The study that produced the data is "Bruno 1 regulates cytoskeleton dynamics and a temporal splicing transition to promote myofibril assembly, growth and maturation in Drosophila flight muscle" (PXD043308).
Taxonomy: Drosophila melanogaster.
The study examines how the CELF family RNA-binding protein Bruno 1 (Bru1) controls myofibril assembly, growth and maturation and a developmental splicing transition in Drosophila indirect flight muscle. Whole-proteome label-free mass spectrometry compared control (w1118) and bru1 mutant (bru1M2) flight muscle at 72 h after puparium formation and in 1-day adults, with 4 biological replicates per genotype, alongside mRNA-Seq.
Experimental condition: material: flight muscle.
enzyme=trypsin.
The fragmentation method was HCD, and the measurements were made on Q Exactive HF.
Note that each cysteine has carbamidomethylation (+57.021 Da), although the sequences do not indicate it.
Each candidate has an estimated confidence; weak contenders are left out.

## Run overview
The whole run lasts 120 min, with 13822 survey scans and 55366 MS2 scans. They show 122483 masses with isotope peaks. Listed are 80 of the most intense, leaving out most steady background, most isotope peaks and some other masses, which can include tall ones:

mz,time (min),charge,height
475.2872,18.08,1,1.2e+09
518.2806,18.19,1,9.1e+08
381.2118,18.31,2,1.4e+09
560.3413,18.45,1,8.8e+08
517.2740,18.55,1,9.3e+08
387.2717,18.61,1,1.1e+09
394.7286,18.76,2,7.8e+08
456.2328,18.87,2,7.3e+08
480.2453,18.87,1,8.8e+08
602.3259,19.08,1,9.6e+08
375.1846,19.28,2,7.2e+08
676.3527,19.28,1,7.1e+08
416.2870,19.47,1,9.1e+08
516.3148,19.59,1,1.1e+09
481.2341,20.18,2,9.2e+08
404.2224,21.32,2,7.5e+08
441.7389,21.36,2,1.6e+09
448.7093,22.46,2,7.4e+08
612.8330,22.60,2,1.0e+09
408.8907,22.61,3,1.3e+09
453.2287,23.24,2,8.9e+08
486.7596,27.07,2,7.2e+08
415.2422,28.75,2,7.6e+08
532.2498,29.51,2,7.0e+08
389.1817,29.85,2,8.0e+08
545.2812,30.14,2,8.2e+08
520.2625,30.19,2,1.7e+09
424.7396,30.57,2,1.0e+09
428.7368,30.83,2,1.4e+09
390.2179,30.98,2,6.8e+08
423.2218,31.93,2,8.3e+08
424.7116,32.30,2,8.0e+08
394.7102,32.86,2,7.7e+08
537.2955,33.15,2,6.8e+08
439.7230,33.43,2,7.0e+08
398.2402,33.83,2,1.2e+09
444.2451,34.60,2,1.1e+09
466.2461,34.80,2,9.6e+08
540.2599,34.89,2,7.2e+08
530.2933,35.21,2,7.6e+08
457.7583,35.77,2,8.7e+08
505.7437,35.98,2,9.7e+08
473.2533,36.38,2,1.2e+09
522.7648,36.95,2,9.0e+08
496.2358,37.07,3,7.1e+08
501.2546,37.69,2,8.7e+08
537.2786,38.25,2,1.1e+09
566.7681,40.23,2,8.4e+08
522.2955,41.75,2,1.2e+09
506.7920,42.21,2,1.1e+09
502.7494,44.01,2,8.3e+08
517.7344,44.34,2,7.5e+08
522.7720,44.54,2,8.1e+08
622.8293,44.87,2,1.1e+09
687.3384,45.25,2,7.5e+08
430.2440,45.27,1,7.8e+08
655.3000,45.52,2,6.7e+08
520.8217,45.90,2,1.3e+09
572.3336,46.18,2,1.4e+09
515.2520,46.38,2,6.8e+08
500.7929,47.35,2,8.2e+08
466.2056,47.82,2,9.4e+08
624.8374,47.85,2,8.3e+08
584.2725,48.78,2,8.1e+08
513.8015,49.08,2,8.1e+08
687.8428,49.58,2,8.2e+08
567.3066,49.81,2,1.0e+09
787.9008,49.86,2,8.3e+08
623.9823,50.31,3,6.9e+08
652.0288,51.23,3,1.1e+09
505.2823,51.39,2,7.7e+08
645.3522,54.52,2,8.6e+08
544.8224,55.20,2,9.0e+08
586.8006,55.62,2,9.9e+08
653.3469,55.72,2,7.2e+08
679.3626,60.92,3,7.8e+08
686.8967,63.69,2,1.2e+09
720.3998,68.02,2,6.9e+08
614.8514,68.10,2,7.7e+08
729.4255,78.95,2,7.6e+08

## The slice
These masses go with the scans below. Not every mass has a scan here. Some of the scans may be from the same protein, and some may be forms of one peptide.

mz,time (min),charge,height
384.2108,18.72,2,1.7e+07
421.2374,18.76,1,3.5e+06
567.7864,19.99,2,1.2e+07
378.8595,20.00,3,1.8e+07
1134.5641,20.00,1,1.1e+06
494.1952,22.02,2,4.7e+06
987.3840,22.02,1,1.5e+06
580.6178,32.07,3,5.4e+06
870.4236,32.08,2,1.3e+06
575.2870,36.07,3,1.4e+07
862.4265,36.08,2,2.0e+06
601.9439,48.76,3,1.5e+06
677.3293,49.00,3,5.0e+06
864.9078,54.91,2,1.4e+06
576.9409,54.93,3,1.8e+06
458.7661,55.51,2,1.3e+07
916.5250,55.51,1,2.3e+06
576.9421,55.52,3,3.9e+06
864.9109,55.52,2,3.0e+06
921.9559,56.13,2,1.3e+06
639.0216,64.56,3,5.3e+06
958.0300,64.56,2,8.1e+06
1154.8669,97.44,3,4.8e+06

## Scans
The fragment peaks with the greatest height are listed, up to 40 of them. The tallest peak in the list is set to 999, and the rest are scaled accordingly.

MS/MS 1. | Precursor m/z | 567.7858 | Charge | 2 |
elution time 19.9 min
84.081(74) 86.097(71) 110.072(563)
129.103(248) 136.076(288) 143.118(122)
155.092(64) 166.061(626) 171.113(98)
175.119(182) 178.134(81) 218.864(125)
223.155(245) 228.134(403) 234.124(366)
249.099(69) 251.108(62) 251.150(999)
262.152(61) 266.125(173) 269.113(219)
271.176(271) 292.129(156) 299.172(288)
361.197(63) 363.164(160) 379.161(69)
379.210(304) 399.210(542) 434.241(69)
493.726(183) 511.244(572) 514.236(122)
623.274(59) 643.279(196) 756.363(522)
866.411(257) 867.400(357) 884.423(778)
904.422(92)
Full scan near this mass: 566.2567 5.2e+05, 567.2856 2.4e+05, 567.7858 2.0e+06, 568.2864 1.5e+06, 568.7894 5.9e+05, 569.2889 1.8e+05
Ions assigned: 175.119 is y1; 262.152 is y2; 399.210 is y3; 514.236 is y4; 643.279 is y5; 756.363 is y6; 884.423 is y7; 511.244 is y8^2; 251.150 is b2; 379.210 is b3; 866.411 is y7-H2O; 867.400 is y7-NH3; 361.197 is b3-H2O; 223.155 is a2; 266.125 is HQ internal; 86.097 is Imm-L/I; 110.072 is Imm-H
Assignment: IHQLEDHSR (99%)
Protein: Titin (sls, Q9I7U4)

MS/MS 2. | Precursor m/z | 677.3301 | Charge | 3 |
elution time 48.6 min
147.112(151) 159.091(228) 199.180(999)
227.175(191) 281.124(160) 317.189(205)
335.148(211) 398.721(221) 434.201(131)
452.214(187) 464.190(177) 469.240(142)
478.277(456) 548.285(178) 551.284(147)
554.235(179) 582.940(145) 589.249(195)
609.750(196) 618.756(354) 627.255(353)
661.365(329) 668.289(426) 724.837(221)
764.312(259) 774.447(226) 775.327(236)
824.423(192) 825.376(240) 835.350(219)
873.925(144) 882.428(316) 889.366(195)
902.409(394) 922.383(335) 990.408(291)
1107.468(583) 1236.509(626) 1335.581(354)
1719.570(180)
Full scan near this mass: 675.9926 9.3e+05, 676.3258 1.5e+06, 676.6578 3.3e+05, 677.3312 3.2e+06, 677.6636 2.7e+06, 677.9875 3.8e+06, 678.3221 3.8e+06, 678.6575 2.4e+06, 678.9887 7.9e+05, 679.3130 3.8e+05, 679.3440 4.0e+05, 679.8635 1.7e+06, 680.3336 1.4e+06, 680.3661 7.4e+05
Ions assigned: 335.148 is y2; 464.190 is y3; 627.255 is y4; 764.312 is y5; 835.350 is y6; 922.383 is y7; 1107.468 is y9; 554.235 is y9^2; 1236.509 is y10; 618.756 is y10^2; 1335.581 is y11; 668.289 is y11^2; 724.837 is y12^2; 825.376 is y14^2; 902.409 is y16^2; 227.175 is b2; 609.750 is y10-H2O^2; 199.180 is a2
Assignment: LIGPSNLVEGQSAHYECR (99%)
Protein: Titin (sls, Q9I7U4)

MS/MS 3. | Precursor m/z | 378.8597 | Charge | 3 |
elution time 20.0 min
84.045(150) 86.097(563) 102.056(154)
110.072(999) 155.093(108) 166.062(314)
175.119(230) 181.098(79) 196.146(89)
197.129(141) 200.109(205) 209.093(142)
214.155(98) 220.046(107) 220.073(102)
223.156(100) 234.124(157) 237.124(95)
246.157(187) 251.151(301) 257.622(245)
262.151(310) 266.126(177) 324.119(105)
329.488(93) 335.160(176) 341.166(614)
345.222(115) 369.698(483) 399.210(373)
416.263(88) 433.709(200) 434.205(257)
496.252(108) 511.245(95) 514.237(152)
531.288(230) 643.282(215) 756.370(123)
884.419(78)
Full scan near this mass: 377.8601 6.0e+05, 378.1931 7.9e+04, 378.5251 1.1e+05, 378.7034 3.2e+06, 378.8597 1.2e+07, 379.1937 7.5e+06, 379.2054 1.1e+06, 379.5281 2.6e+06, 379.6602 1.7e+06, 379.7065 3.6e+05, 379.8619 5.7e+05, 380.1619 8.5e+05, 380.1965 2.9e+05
Same neutral mass as scan 1, in a different charge state and at about the same time. The peaks in common include scan 1's y1, y2, y3, y4, y5, y6, y7 and y8^2.
Ions assigned: 175.119 is y1; 262.151 is y2; 399.210 is y3; 200.109 is y3^2; 514.237 is y4; 257.622 is y4^2; 643.282 is y5; 756.370 is y6; 884.419 is y7; 511.245 is y8^2; 341.166 is y8^3; 251.151 is b2; 433.709 is y7-H2O^2; 434.205 is y7-NH3^2; 223.156 is a2; 266.126 is HQ internal; 84.045 is Imm-E-H2O; 86.097 is Imm-L/I; 102.056 is Imm-E; 110.072 is Imm-H
Assignment: IHQLEDHSR (99%)
Protein: Titin (sls, Q9I7U4)

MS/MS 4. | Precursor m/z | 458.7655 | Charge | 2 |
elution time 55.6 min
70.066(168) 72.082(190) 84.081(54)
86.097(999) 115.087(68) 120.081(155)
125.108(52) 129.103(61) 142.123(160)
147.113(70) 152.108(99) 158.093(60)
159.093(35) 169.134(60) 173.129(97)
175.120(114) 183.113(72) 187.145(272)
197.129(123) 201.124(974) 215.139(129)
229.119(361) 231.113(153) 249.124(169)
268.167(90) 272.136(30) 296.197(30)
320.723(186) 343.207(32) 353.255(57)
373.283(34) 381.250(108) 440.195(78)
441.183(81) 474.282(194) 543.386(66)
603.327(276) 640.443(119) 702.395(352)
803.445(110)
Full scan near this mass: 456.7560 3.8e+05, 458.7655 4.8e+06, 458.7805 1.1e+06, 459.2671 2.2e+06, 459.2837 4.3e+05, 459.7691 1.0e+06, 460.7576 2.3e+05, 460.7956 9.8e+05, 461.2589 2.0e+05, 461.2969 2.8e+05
Ions assigned: 175.120 is y1; 474.282 is y3; 603.327 is y4; 702.395 is y5; 803.445 is y6; 215.139 is b2; 158.093 is y1-NH3; 197.129 is b2-H2O; 296.197 is b3-H2O; 187.145 is a2; 173.129 is TV-CO internal; 183.113 is TV-H2O internal; 201.124 is TV internal; 229.119 is VE internal; 72.082 is Imm-V; 86.097 is Imm-L/I; 159.093 is Imm-W
Assignment: LTVEWLR (99%)
Protein: Titin (sls, Q9I7U4)

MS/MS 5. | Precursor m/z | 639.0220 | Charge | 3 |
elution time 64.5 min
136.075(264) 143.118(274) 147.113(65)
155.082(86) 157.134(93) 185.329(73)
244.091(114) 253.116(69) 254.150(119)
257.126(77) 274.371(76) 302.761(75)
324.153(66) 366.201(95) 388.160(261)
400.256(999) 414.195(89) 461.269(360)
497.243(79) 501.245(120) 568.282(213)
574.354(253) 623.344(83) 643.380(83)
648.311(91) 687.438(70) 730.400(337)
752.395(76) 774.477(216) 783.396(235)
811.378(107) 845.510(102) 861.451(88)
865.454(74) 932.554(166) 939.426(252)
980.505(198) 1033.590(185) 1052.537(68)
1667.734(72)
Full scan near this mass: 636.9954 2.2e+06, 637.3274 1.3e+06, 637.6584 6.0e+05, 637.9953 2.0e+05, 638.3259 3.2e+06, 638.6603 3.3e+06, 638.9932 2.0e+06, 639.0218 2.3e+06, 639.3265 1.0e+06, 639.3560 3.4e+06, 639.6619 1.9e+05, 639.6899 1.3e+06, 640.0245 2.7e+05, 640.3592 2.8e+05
Ions assigned: 147.113 is y1; 461.269 is y4; 574.354 is y5; 687.438 is y6; 774.477 is y7; 845.510 is y8; 932.554 is y9; 1033.590 is y10; 414.195 is b4; 783.396 is b8; 865.454 is b9-NH3; 1052.537 is b11-H2O; 143.118 is a2; 257.126 is GQA internal
Assignment: AVNELGQAVTSASLIVQSK (99%)
Protein: Titin (sls, Q9I7U4)
Likely also present: SYHIFYQIMSGSVPGVK, 3+, precursor 638.33. Ions: 388.160 is b3; 400.256 is y4; 501.245 is b4; 643.380 is y7; 648.311 is b5; 811.378 is b6; 861.451 is y9

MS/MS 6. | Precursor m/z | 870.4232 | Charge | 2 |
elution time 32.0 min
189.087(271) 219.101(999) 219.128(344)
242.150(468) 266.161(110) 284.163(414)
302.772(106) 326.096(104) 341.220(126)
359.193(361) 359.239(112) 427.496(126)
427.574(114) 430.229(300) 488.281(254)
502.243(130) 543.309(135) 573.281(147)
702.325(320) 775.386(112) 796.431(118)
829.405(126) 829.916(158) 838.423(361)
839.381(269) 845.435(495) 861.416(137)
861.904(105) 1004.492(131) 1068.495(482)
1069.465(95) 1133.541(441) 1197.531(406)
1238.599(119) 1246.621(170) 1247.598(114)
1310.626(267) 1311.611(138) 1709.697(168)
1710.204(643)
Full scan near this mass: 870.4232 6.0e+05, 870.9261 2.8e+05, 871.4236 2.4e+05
Ions assigned: 502.243 is y4; 573.281 is y5; 702.325 is y6; 839.381 is y7; 1068.495 is y9; 1197.531 is y10; 1310.626 is y11; 189.087 is b2; 430.229 is b4; 543.309 is b5; 1238.599 is b11; 266.161 is y2-H2O; 775.386 is y7-CH4SO; 1004.492 is y9-CH4SO; 1246.621 is y11-CH4SO; 284.163 is b3-H2O; 838.423 is precursor-CH4SO^2; 861.416 is precursor-H2O^2; 861.904 is precursor-NH3^2
Assignment: TSIQLETQHEAAM[Oxidation]HK (99%)
Protein: Titin (sls, Q9I7U4)

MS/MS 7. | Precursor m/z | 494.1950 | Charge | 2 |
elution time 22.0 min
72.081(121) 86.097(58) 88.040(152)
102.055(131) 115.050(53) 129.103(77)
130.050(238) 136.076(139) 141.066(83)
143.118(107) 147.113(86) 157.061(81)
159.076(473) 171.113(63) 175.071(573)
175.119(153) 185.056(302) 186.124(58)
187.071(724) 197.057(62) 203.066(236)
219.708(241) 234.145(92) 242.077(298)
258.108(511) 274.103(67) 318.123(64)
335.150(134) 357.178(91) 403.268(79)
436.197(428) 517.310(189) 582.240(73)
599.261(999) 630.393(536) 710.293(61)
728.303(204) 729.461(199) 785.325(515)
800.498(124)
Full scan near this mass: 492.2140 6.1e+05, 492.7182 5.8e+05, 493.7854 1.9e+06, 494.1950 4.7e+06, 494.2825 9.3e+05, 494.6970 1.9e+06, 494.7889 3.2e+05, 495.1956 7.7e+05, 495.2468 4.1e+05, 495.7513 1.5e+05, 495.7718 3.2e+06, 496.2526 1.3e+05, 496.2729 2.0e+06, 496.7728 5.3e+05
Ions assigned: 175.119 is y1; 335.150 is y2; 436.197 is y3; 599.261 is y4; 728.303 is y5; 785.325 is y6; 203.066 is b2; 318.123 is y2-NH3; 582.240 is y4-NH3; 710.293 is y5-H2O; 185.056 is b2-H2O; 242.077 is b3-H2O; 88.040 is a1; 175.071 is a2; 159.076 is GE-CO internal; 187.071 is GE internal; 274.103 is SGE internal; 102.055 is Imm-E; 136.076 is Imm-Y
Assignment: DSGEYTCR (99%)
Protein: Titin (sls, Q9I7U4)

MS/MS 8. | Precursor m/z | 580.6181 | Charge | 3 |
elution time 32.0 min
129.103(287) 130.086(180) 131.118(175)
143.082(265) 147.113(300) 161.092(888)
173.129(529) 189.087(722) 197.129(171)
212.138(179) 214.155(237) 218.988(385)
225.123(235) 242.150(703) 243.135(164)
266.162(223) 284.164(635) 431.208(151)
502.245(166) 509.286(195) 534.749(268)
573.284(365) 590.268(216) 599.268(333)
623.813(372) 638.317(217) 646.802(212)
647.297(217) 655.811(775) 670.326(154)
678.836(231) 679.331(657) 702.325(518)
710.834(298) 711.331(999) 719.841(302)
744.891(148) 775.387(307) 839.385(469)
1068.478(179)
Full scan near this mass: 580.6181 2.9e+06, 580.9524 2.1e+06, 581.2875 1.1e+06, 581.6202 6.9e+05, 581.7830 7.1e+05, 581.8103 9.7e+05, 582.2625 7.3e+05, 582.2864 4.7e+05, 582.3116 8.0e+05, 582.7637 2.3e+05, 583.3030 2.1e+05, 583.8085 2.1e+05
Same neutral mass as scan 6, at another charge and at about the same time. Shared peaks include that scan's b2, y4, y5, y6 and y7.
Ions assigned: 147.113 is y1; 431.208 is y3; 502.245 is y4; 573.284 is y5; 702.325 is y6; 839.385 is y7; 534.749 is y9^2; 599.268 is y10^2; 655.811 is y11^2; 719.841 is y12^2; 189.087 is b2; 129.103 is y1-H2O; 130.086 is y1-NH3; 266.162 is y2-H2O; 509.286 is y5-CH4SO; 775.387 is y7-CH4SO; 590.268 is y10-H2O^2; 623.813 is y11-CH4SO^2; 647.297 is y11-NH3^2; 710.834 is y12-H2O^2; 711.331 is y12-NH3^2; 284.164 is b3-H2O; 161.092 is a2; 143.082 is AA internal; 214.155 is IQ-CO internal; 225.123 is LE-H2O internal; 242.150 is IQ internal; 243.135 is LE internal
Assignment: TSIQLETQHEAAM[Oxidation]HK (99%)
Protein: Titin (sls, Q9I7U4)

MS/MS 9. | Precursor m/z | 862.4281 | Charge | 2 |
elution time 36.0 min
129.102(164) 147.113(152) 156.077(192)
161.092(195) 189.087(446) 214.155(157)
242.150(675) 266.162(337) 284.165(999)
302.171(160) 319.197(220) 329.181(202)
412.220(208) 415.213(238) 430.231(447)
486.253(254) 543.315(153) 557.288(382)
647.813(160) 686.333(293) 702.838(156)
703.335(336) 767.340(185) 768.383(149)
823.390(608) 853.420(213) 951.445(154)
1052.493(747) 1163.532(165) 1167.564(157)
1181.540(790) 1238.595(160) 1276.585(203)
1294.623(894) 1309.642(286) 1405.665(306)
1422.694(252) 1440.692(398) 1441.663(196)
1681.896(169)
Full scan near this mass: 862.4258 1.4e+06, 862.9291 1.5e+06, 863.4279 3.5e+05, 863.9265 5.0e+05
Against scan 6, the neutral mass is about 15.99 Da lighter. Recurring here: scan 6's b2, b4, b5 and b11. Shifted by that mass: scan 6's y4 to 486.253, y5 to 557.288, y6 to 686.333, y7 to 823.390, y9 to 1052.493.
Ions assigned: 147.113 is y1; 415.213 is y3; 486.253 is y4; 557.288 is y5; 686.333 is y6; 823.390 is y7; 951.445 is y8; 1052.493 is y9; 1181.540 is y10; 1294.623 is y11; 647.813 is y11^2; 1422.694 is y12; 768.383 is y13^2; 189.087 is b2; 302.171 is b3; 430.231 is b4; 543.315 is b5; 1167.564 is b10; 1238.595 is b11; 1309.642 is b12; 1440.692 is b13; 129.102 is y1-H2O; 266.162 is y2-H2O; 1163.532 is y10-H2O; 1405.665 is y12-NH3; 702.838 is y12-H2O^2; 703.335 is y12-NH3^2; 284.165 is b3-H2O; 412.220 is b4-H2O; 161.092 is a2; 853.420 is precursor-H2O^2; 214.155 is IQ-CO internal; 242.150 is IQ internal; 329.181 is SIQ internal
Assignment: TSIQLETQHEAAMHK (99%)
Protein: Titin (sls, Q9I7U4)

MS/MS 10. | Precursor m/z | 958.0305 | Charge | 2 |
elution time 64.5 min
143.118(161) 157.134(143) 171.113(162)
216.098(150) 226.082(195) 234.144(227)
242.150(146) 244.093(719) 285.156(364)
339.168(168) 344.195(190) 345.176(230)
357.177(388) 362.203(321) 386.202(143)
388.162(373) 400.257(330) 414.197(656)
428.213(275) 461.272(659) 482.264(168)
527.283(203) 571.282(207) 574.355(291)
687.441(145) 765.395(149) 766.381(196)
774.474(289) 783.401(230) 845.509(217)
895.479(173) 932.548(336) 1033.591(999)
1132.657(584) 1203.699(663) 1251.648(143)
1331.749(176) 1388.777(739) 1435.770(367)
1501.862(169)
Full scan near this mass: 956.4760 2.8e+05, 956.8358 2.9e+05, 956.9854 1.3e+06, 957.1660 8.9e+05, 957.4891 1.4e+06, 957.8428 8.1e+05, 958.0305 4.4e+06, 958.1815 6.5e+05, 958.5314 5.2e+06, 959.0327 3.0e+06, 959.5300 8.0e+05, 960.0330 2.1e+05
The same neutral mass as scan 5, at another charge and at about the same time. Shared peaks include that scan's b8, y4, y5, y6, y7, y8, y9 and y10.
Ions assigned: 234.144 is y2; 362.203 is y3; 461.272 is y4; 574.355 is y5; 687.441 is y6; 774.474 is y7; 845.509 is y8; 932.548 is y9; 1033.591 is y10; 1132.657 is y11; 1203.699 is y12; 1331.749 is y13; 1388.777 is y14; 1501.862 is y15; 171.113 is b2; 285.156 is b3; 414.197 is b4; 527.283 is b5; 783.401 is b8; 344.195 is y3-H2O; 345.176 is y3-NH3; 765.395 is b8-H2O; 766.381 is b8-NH3; 143.118 is a2; 386.202 is a4; 216.098 is QS internal; 226.082 is NE-H2O internal; 244.093 is NE internal; 339.168 is NEL-H2O internal; 357.177 is NEL internal; 428.213 is ELGQ internal
Assignment: AVNELGQAVTSASLIVQSK (99%)
Protein: Titin (sls, Q9I7U4)

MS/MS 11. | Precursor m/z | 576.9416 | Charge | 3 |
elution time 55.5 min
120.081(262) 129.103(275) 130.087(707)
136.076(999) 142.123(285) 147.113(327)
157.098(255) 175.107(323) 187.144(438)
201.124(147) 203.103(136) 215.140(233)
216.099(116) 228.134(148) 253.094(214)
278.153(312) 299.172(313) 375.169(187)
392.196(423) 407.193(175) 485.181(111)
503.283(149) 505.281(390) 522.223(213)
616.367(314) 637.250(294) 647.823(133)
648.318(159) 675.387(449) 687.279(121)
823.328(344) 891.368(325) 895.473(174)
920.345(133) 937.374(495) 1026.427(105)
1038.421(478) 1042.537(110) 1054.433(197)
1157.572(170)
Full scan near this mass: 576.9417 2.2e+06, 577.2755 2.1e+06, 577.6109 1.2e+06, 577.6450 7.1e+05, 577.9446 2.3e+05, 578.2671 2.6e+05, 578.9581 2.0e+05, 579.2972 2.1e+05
Ions assigned: 147.113 is y1; 278.153 is y2; 392.196 is y3; 505.281 is y4; 675.387 is y6; 895.473 is y8; 1042.537 is y9; 1157.572 is y10; 647.823 is y11^2; 203.103 is b2; 687.279 is b6; 891.368 is b8; 1054.433 is b9; 129.103 is y1-H2O; 130.087 is y1-NH3; 375.169 is y3-NH3; 175.107 is a2; 228.134 is LN internal; 253.094 is HD internal; 299.172 is ALN internal; 485.181 is TMHD internal; 120.081 is Imm-F; 136.076 is Imm-Y
Assignment: TTTMHDFGYVALNMK (99%)
Protein: Titin (sls, Q9I7U4)

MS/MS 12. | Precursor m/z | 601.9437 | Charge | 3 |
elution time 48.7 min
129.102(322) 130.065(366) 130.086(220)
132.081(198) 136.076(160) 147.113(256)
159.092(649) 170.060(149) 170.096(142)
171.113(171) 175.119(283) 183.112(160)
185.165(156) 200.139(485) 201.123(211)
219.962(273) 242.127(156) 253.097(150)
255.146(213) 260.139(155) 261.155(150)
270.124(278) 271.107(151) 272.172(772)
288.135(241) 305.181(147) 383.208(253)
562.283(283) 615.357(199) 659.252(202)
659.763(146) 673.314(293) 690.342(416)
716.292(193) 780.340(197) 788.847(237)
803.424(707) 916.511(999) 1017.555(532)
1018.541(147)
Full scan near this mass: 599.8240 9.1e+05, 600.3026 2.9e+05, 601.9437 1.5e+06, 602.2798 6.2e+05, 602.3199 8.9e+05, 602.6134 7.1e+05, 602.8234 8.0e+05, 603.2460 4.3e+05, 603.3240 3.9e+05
Ions assigned: 175.119 is y1; 136.076 is Imm-Y
Assignment: GPSNLVEGQSAHYECR (40%); LASARSADDGSHM[Oxidation]LDNK (5%); other (55%)
Protein: Titin (sls, Q9I7U4), if the peptide is right

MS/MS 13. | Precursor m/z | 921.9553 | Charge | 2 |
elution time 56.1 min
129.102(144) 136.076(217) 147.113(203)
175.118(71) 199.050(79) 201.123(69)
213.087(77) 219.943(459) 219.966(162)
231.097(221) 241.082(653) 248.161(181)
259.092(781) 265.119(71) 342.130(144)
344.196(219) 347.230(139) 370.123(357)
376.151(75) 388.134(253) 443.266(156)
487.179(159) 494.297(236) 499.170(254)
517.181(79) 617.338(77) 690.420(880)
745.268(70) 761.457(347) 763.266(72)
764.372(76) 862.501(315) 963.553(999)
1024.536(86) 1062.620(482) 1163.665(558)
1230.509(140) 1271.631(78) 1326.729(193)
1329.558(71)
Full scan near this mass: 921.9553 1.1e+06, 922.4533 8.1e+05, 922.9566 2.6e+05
Ions assigned: 147.113 is y1; 248.161 is y2; 347.230 is y3; 494.297 is y4; 690.420 is y6; 761.457 is y7; 862.501 is y8; 963.553 is y9; 1062.620 is y10; 1163.665 is y11; 1326.729 is y12; 259.092 is b2; 388.134 is b3; 517.181 is b4; 129.102 is y1-H2O; 241.082 is b2-H2O; 370.123 is b3-H2O; 499.170 is b4-H2O; 231.097 is a2; 201.123 is TV internal; 265.119 is YT internal; 344.196 is PVF internal; 443.266 is PVFV internal; 136.076 is Imm-Y
Assignment: EEEEYTVTTAPVFVTK (99%)
Protein: Titin (sls, Q9I7U4)

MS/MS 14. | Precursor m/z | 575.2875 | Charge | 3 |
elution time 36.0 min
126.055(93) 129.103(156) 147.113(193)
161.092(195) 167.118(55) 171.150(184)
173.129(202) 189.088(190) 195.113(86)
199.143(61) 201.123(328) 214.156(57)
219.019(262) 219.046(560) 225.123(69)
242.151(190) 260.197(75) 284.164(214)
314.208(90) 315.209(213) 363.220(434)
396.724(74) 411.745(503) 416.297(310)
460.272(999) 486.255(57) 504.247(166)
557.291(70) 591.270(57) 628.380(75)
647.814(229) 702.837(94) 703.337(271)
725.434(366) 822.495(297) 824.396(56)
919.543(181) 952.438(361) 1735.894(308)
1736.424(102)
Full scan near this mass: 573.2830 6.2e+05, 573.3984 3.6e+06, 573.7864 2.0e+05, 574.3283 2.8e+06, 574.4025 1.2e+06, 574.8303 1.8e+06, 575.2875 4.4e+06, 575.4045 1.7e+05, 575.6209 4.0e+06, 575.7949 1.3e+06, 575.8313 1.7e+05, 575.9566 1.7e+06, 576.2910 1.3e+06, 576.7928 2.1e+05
The same neutral mass as scan 9, at another charge and at about the same time. Recurring here: that scan's b2, y1, y4, y5 and y11^2.
Ions assigned: 147.113 is y1; 486.255 is y4; 557.291 is y5; 591.270 is y10^2; 647.814 is y11^2; 189.088 is b2; 129.103 is y1-H2O; 702.837 is y12-H2O^2; 703.337 is y12-NH3^2; 284.164 is b3-H2O; 161.092 is a2
Assignment: TSIQLETQHEAAMHK (90%)
Protein: Titin (sls, Q9I7U4)

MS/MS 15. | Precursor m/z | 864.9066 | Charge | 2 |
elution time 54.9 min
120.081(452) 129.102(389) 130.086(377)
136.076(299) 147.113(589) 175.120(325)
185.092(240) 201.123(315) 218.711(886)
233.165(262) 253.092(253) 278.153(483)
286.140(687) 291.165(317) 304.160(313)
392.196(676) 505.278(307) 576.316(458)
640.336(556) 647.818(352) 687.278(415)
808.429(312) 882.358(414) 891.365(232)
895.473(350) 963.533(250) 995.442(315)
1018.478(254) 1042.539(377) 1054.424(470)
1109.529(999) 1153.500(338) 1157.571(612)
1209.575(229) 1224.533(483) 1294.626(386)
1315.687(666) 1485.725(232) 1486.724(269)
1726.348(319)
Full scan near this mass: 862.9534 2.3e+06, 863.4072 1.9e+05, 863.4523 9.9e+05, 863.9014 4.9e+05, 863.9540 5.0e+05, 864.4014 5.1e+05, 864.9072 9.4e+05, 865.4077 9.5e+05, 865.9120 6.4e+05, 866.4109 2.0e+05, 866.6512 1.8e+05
The same neutral mass as scan 11, in a different charge state. Recurring here: that scan's y1, y2, y3, y4, y8, y9, y10 and y11^2.
Ions assigned: 147.113 is y1; 278.153 is y2; 392.196 is y3; 505.278 is y4; 576.316 is y5; 895.473 is y8; 1042.539 is y9; 1157.571 is y10; 1294.626 is y11; 647.818 is y11^2; 687.278 is b6; 891.365 is b8; 1054.424 is b9; 1153.500 is b10; 1224.533 is b11; 129.102 is y1-H2O; 130.086 is y1-NH3; 185.092 is b2-H2O; 286.140 is b3-H2O; 253.092 is HD internal; 120.081 is Imm-F; 136.076 is Imm-Y
Assignment: TTTMHDFGYVALNMK (99%)
Protein: Titin (sls, Q9I7U4)

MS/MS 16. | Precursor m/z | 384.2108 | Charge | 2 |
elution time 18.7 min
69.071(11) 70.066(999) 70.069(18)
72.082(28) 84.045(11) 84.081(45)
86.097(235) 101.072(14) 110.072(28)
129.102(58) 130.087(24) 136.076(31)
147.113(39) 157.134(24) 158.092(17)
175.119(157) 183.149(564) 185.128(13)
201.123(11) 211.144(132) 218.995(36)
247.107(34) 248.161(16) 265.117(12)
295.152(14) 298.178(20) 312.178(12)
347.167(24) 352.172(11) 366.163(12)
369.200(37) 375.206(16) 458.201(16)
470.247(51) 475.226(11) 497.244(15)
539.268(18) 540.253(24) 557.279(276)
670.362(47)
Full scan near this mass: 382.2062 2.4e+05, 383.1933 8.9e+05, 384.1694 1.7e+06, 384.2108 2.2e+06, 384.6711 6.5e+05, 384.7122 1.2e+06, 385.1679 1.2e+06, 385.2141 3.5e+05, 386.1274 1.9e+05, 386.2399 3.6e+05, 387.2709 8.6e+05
Ions assigned: 175.119 is y1; 312.178 is y2; 369.200 is y3; 470.247 is y4; 557.279 is y5; 670.362 is y6; 211.144 is b2; 298.178 is b3; 158.092 is y1-NH3; 295.152 is y2-NH3; 352.172 is y3-NH3; 539.268 is y5-H2O; 540.253 is y5-NH3; 183.149 is a2; 375.206 is precursor-H2O^2; 201.123 is LS internal; 70.066 is Imm-P; 86.097 is Imm-L/I; 110.072 is Imm-H
Assignment: PLSTGHR (99%)
Protein: Titin (sls, Q9I7U4)

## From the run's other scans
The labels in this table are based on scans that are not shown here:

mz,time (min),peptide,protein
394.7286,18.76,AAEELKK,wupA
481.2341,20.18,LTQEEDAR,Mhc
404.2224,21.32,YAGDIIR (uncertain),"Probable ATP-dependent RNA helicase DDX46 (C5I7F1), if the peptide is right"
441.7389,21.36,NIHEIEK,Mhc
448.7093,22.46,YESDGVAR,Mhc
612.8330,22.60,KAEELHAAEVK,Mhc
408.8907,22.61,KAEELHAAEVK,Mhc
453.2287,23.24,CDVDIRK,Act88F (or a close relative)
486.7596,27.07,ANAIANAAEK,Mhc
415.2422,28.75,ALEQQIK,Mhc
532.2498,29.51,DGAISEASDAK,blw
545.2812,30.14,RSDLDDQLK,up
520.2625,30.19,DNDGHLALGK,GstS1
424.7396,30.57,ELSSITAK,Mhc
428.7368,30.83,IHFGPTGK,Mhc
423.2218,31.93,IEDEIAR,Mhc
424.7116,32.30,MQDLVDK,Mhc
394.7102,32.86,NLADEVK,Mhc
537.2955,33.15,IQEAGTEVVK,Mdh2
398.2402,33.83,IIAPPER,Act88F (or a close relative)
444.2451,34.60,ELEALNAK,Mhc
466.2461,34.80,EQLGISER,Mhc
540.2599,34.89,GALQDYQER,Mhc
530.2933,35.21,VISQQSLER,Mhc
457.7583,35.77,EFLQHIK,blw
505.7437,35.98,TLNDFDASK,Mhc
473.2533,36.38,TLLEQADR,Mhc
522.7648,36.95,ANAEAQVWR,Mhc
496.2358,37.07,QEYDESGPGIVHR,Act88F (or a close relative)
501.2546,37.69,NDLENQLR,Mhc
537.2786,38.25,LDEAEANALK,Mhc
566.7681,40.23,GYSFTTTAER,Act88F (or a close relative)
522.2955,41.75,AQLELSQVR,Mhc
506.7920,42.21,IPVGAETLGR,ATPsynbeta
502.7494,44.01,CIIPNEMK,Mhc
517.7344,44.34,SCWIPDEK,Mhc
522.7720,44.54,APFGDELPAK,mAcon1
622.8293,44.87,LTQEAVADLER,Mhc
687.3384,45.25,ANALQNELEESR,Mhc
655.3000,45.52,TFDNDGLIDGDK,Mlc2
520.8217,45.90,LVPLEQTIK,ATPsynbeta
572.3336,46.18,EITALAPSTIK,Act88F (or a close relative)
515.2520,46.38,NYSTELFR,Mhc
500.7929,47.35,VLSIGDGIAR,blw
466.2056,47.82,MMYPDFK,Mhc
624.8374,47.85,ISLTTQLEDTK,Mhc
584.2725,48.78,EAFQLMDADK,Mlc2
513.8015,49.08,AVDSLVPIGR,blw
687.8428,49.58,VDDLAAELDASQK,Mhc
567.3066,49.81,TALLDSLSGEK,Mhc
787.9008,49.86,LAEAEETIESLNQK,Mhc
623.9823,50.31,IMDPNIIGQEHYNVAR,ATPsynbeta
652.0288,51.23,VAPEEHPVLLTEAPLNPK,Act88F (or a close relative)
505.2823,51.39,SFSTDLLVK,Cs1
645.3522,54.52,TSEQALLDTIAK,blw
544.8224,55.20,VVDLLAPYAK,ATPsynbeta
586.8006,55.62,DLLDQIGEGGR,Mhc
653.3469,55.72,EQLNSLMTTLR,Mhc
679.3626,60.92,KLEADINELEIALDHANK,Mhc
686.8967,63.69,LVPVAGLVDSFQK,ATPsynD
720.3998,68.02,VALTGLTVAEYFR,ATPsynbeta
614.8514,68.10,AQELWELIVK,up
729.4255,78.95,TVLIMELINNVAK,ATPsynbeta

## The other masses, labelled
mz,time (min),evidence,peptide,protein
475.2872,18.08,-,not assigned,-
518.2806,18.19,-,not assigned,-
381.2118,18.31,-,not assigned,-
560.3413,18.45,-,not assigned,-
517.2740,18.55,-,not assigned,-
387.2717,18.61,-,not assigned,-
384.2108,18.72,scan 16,PLSTGHR,sls
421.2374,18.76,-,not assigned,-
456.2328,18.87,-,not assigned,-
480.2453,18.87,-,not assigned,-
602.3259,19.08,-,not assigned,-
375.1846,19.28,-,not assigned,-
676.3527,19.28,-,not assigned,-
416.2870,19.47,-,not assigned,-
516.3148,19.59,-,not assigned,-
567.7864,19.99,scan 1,IHQLEDHSR,sls
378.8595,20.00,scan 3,IHQLEDHSR,sls
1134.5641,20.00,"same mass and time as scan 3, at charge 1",IHQLEDHSR,sls
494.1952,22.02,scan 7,DSGEYTCR,sls
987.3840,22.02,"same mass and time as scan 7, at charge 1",DSGEYTCR,sls
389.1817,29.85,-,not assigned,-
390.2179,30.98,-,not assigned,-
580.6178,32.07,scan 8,TSIQLETQHEAAM[Oxidation]HK,sls
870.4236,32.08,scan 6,TSIQLETQHEAAM[Oxidation]HK,sls
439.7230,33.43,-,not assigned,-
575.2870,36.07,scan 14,TSIQLETQHEAAMHK,sls
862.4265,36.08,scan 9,TSIQLETQHEAAMHK,sls
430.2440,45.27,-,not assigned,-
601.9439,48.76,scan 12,GPSNLVEGQSAHYECR (only a guess),"sls, if the peptide is right"
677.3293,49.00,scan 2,LIGPSNLVEGQSAHYECR,sls
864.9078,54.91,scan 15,TTTMHDFGYVALNMK,sls
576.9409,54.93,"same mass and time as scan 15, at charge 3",TTTMHDFGYVALNMK,sls
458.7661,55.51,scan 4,LTVEWLR,sls
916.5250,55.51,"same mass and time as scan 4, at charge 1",LTVEWLR,sls
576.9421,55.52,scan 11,TTTMHDFGYVALNMK,sls
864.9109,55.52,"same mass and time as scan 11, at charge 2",TTTMHDFGYVALNMK,sls
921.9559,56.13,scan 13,EEEEYTVTTAPVFVTK,sls
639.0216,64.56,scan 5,AVNELGQAVTSASLIVQSK,sls
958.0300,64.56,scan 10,AVNELGQAVTSASLIVQSK,sls
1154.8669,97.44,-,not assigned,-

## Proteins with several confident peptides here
- Scans 1, 2, 3, 4, 5, 6, 7, 8, 9, 10, 11, 13, 14, 15 and 16: 9 peptides of Titin (sls, Q9I7U4). These scans cover residues 1722-1728, 1739-1753, 1767-1809, 1814-1847, 1866-1872 and 1893-1900 of its 18141 residues. Scan 12 may belong here too.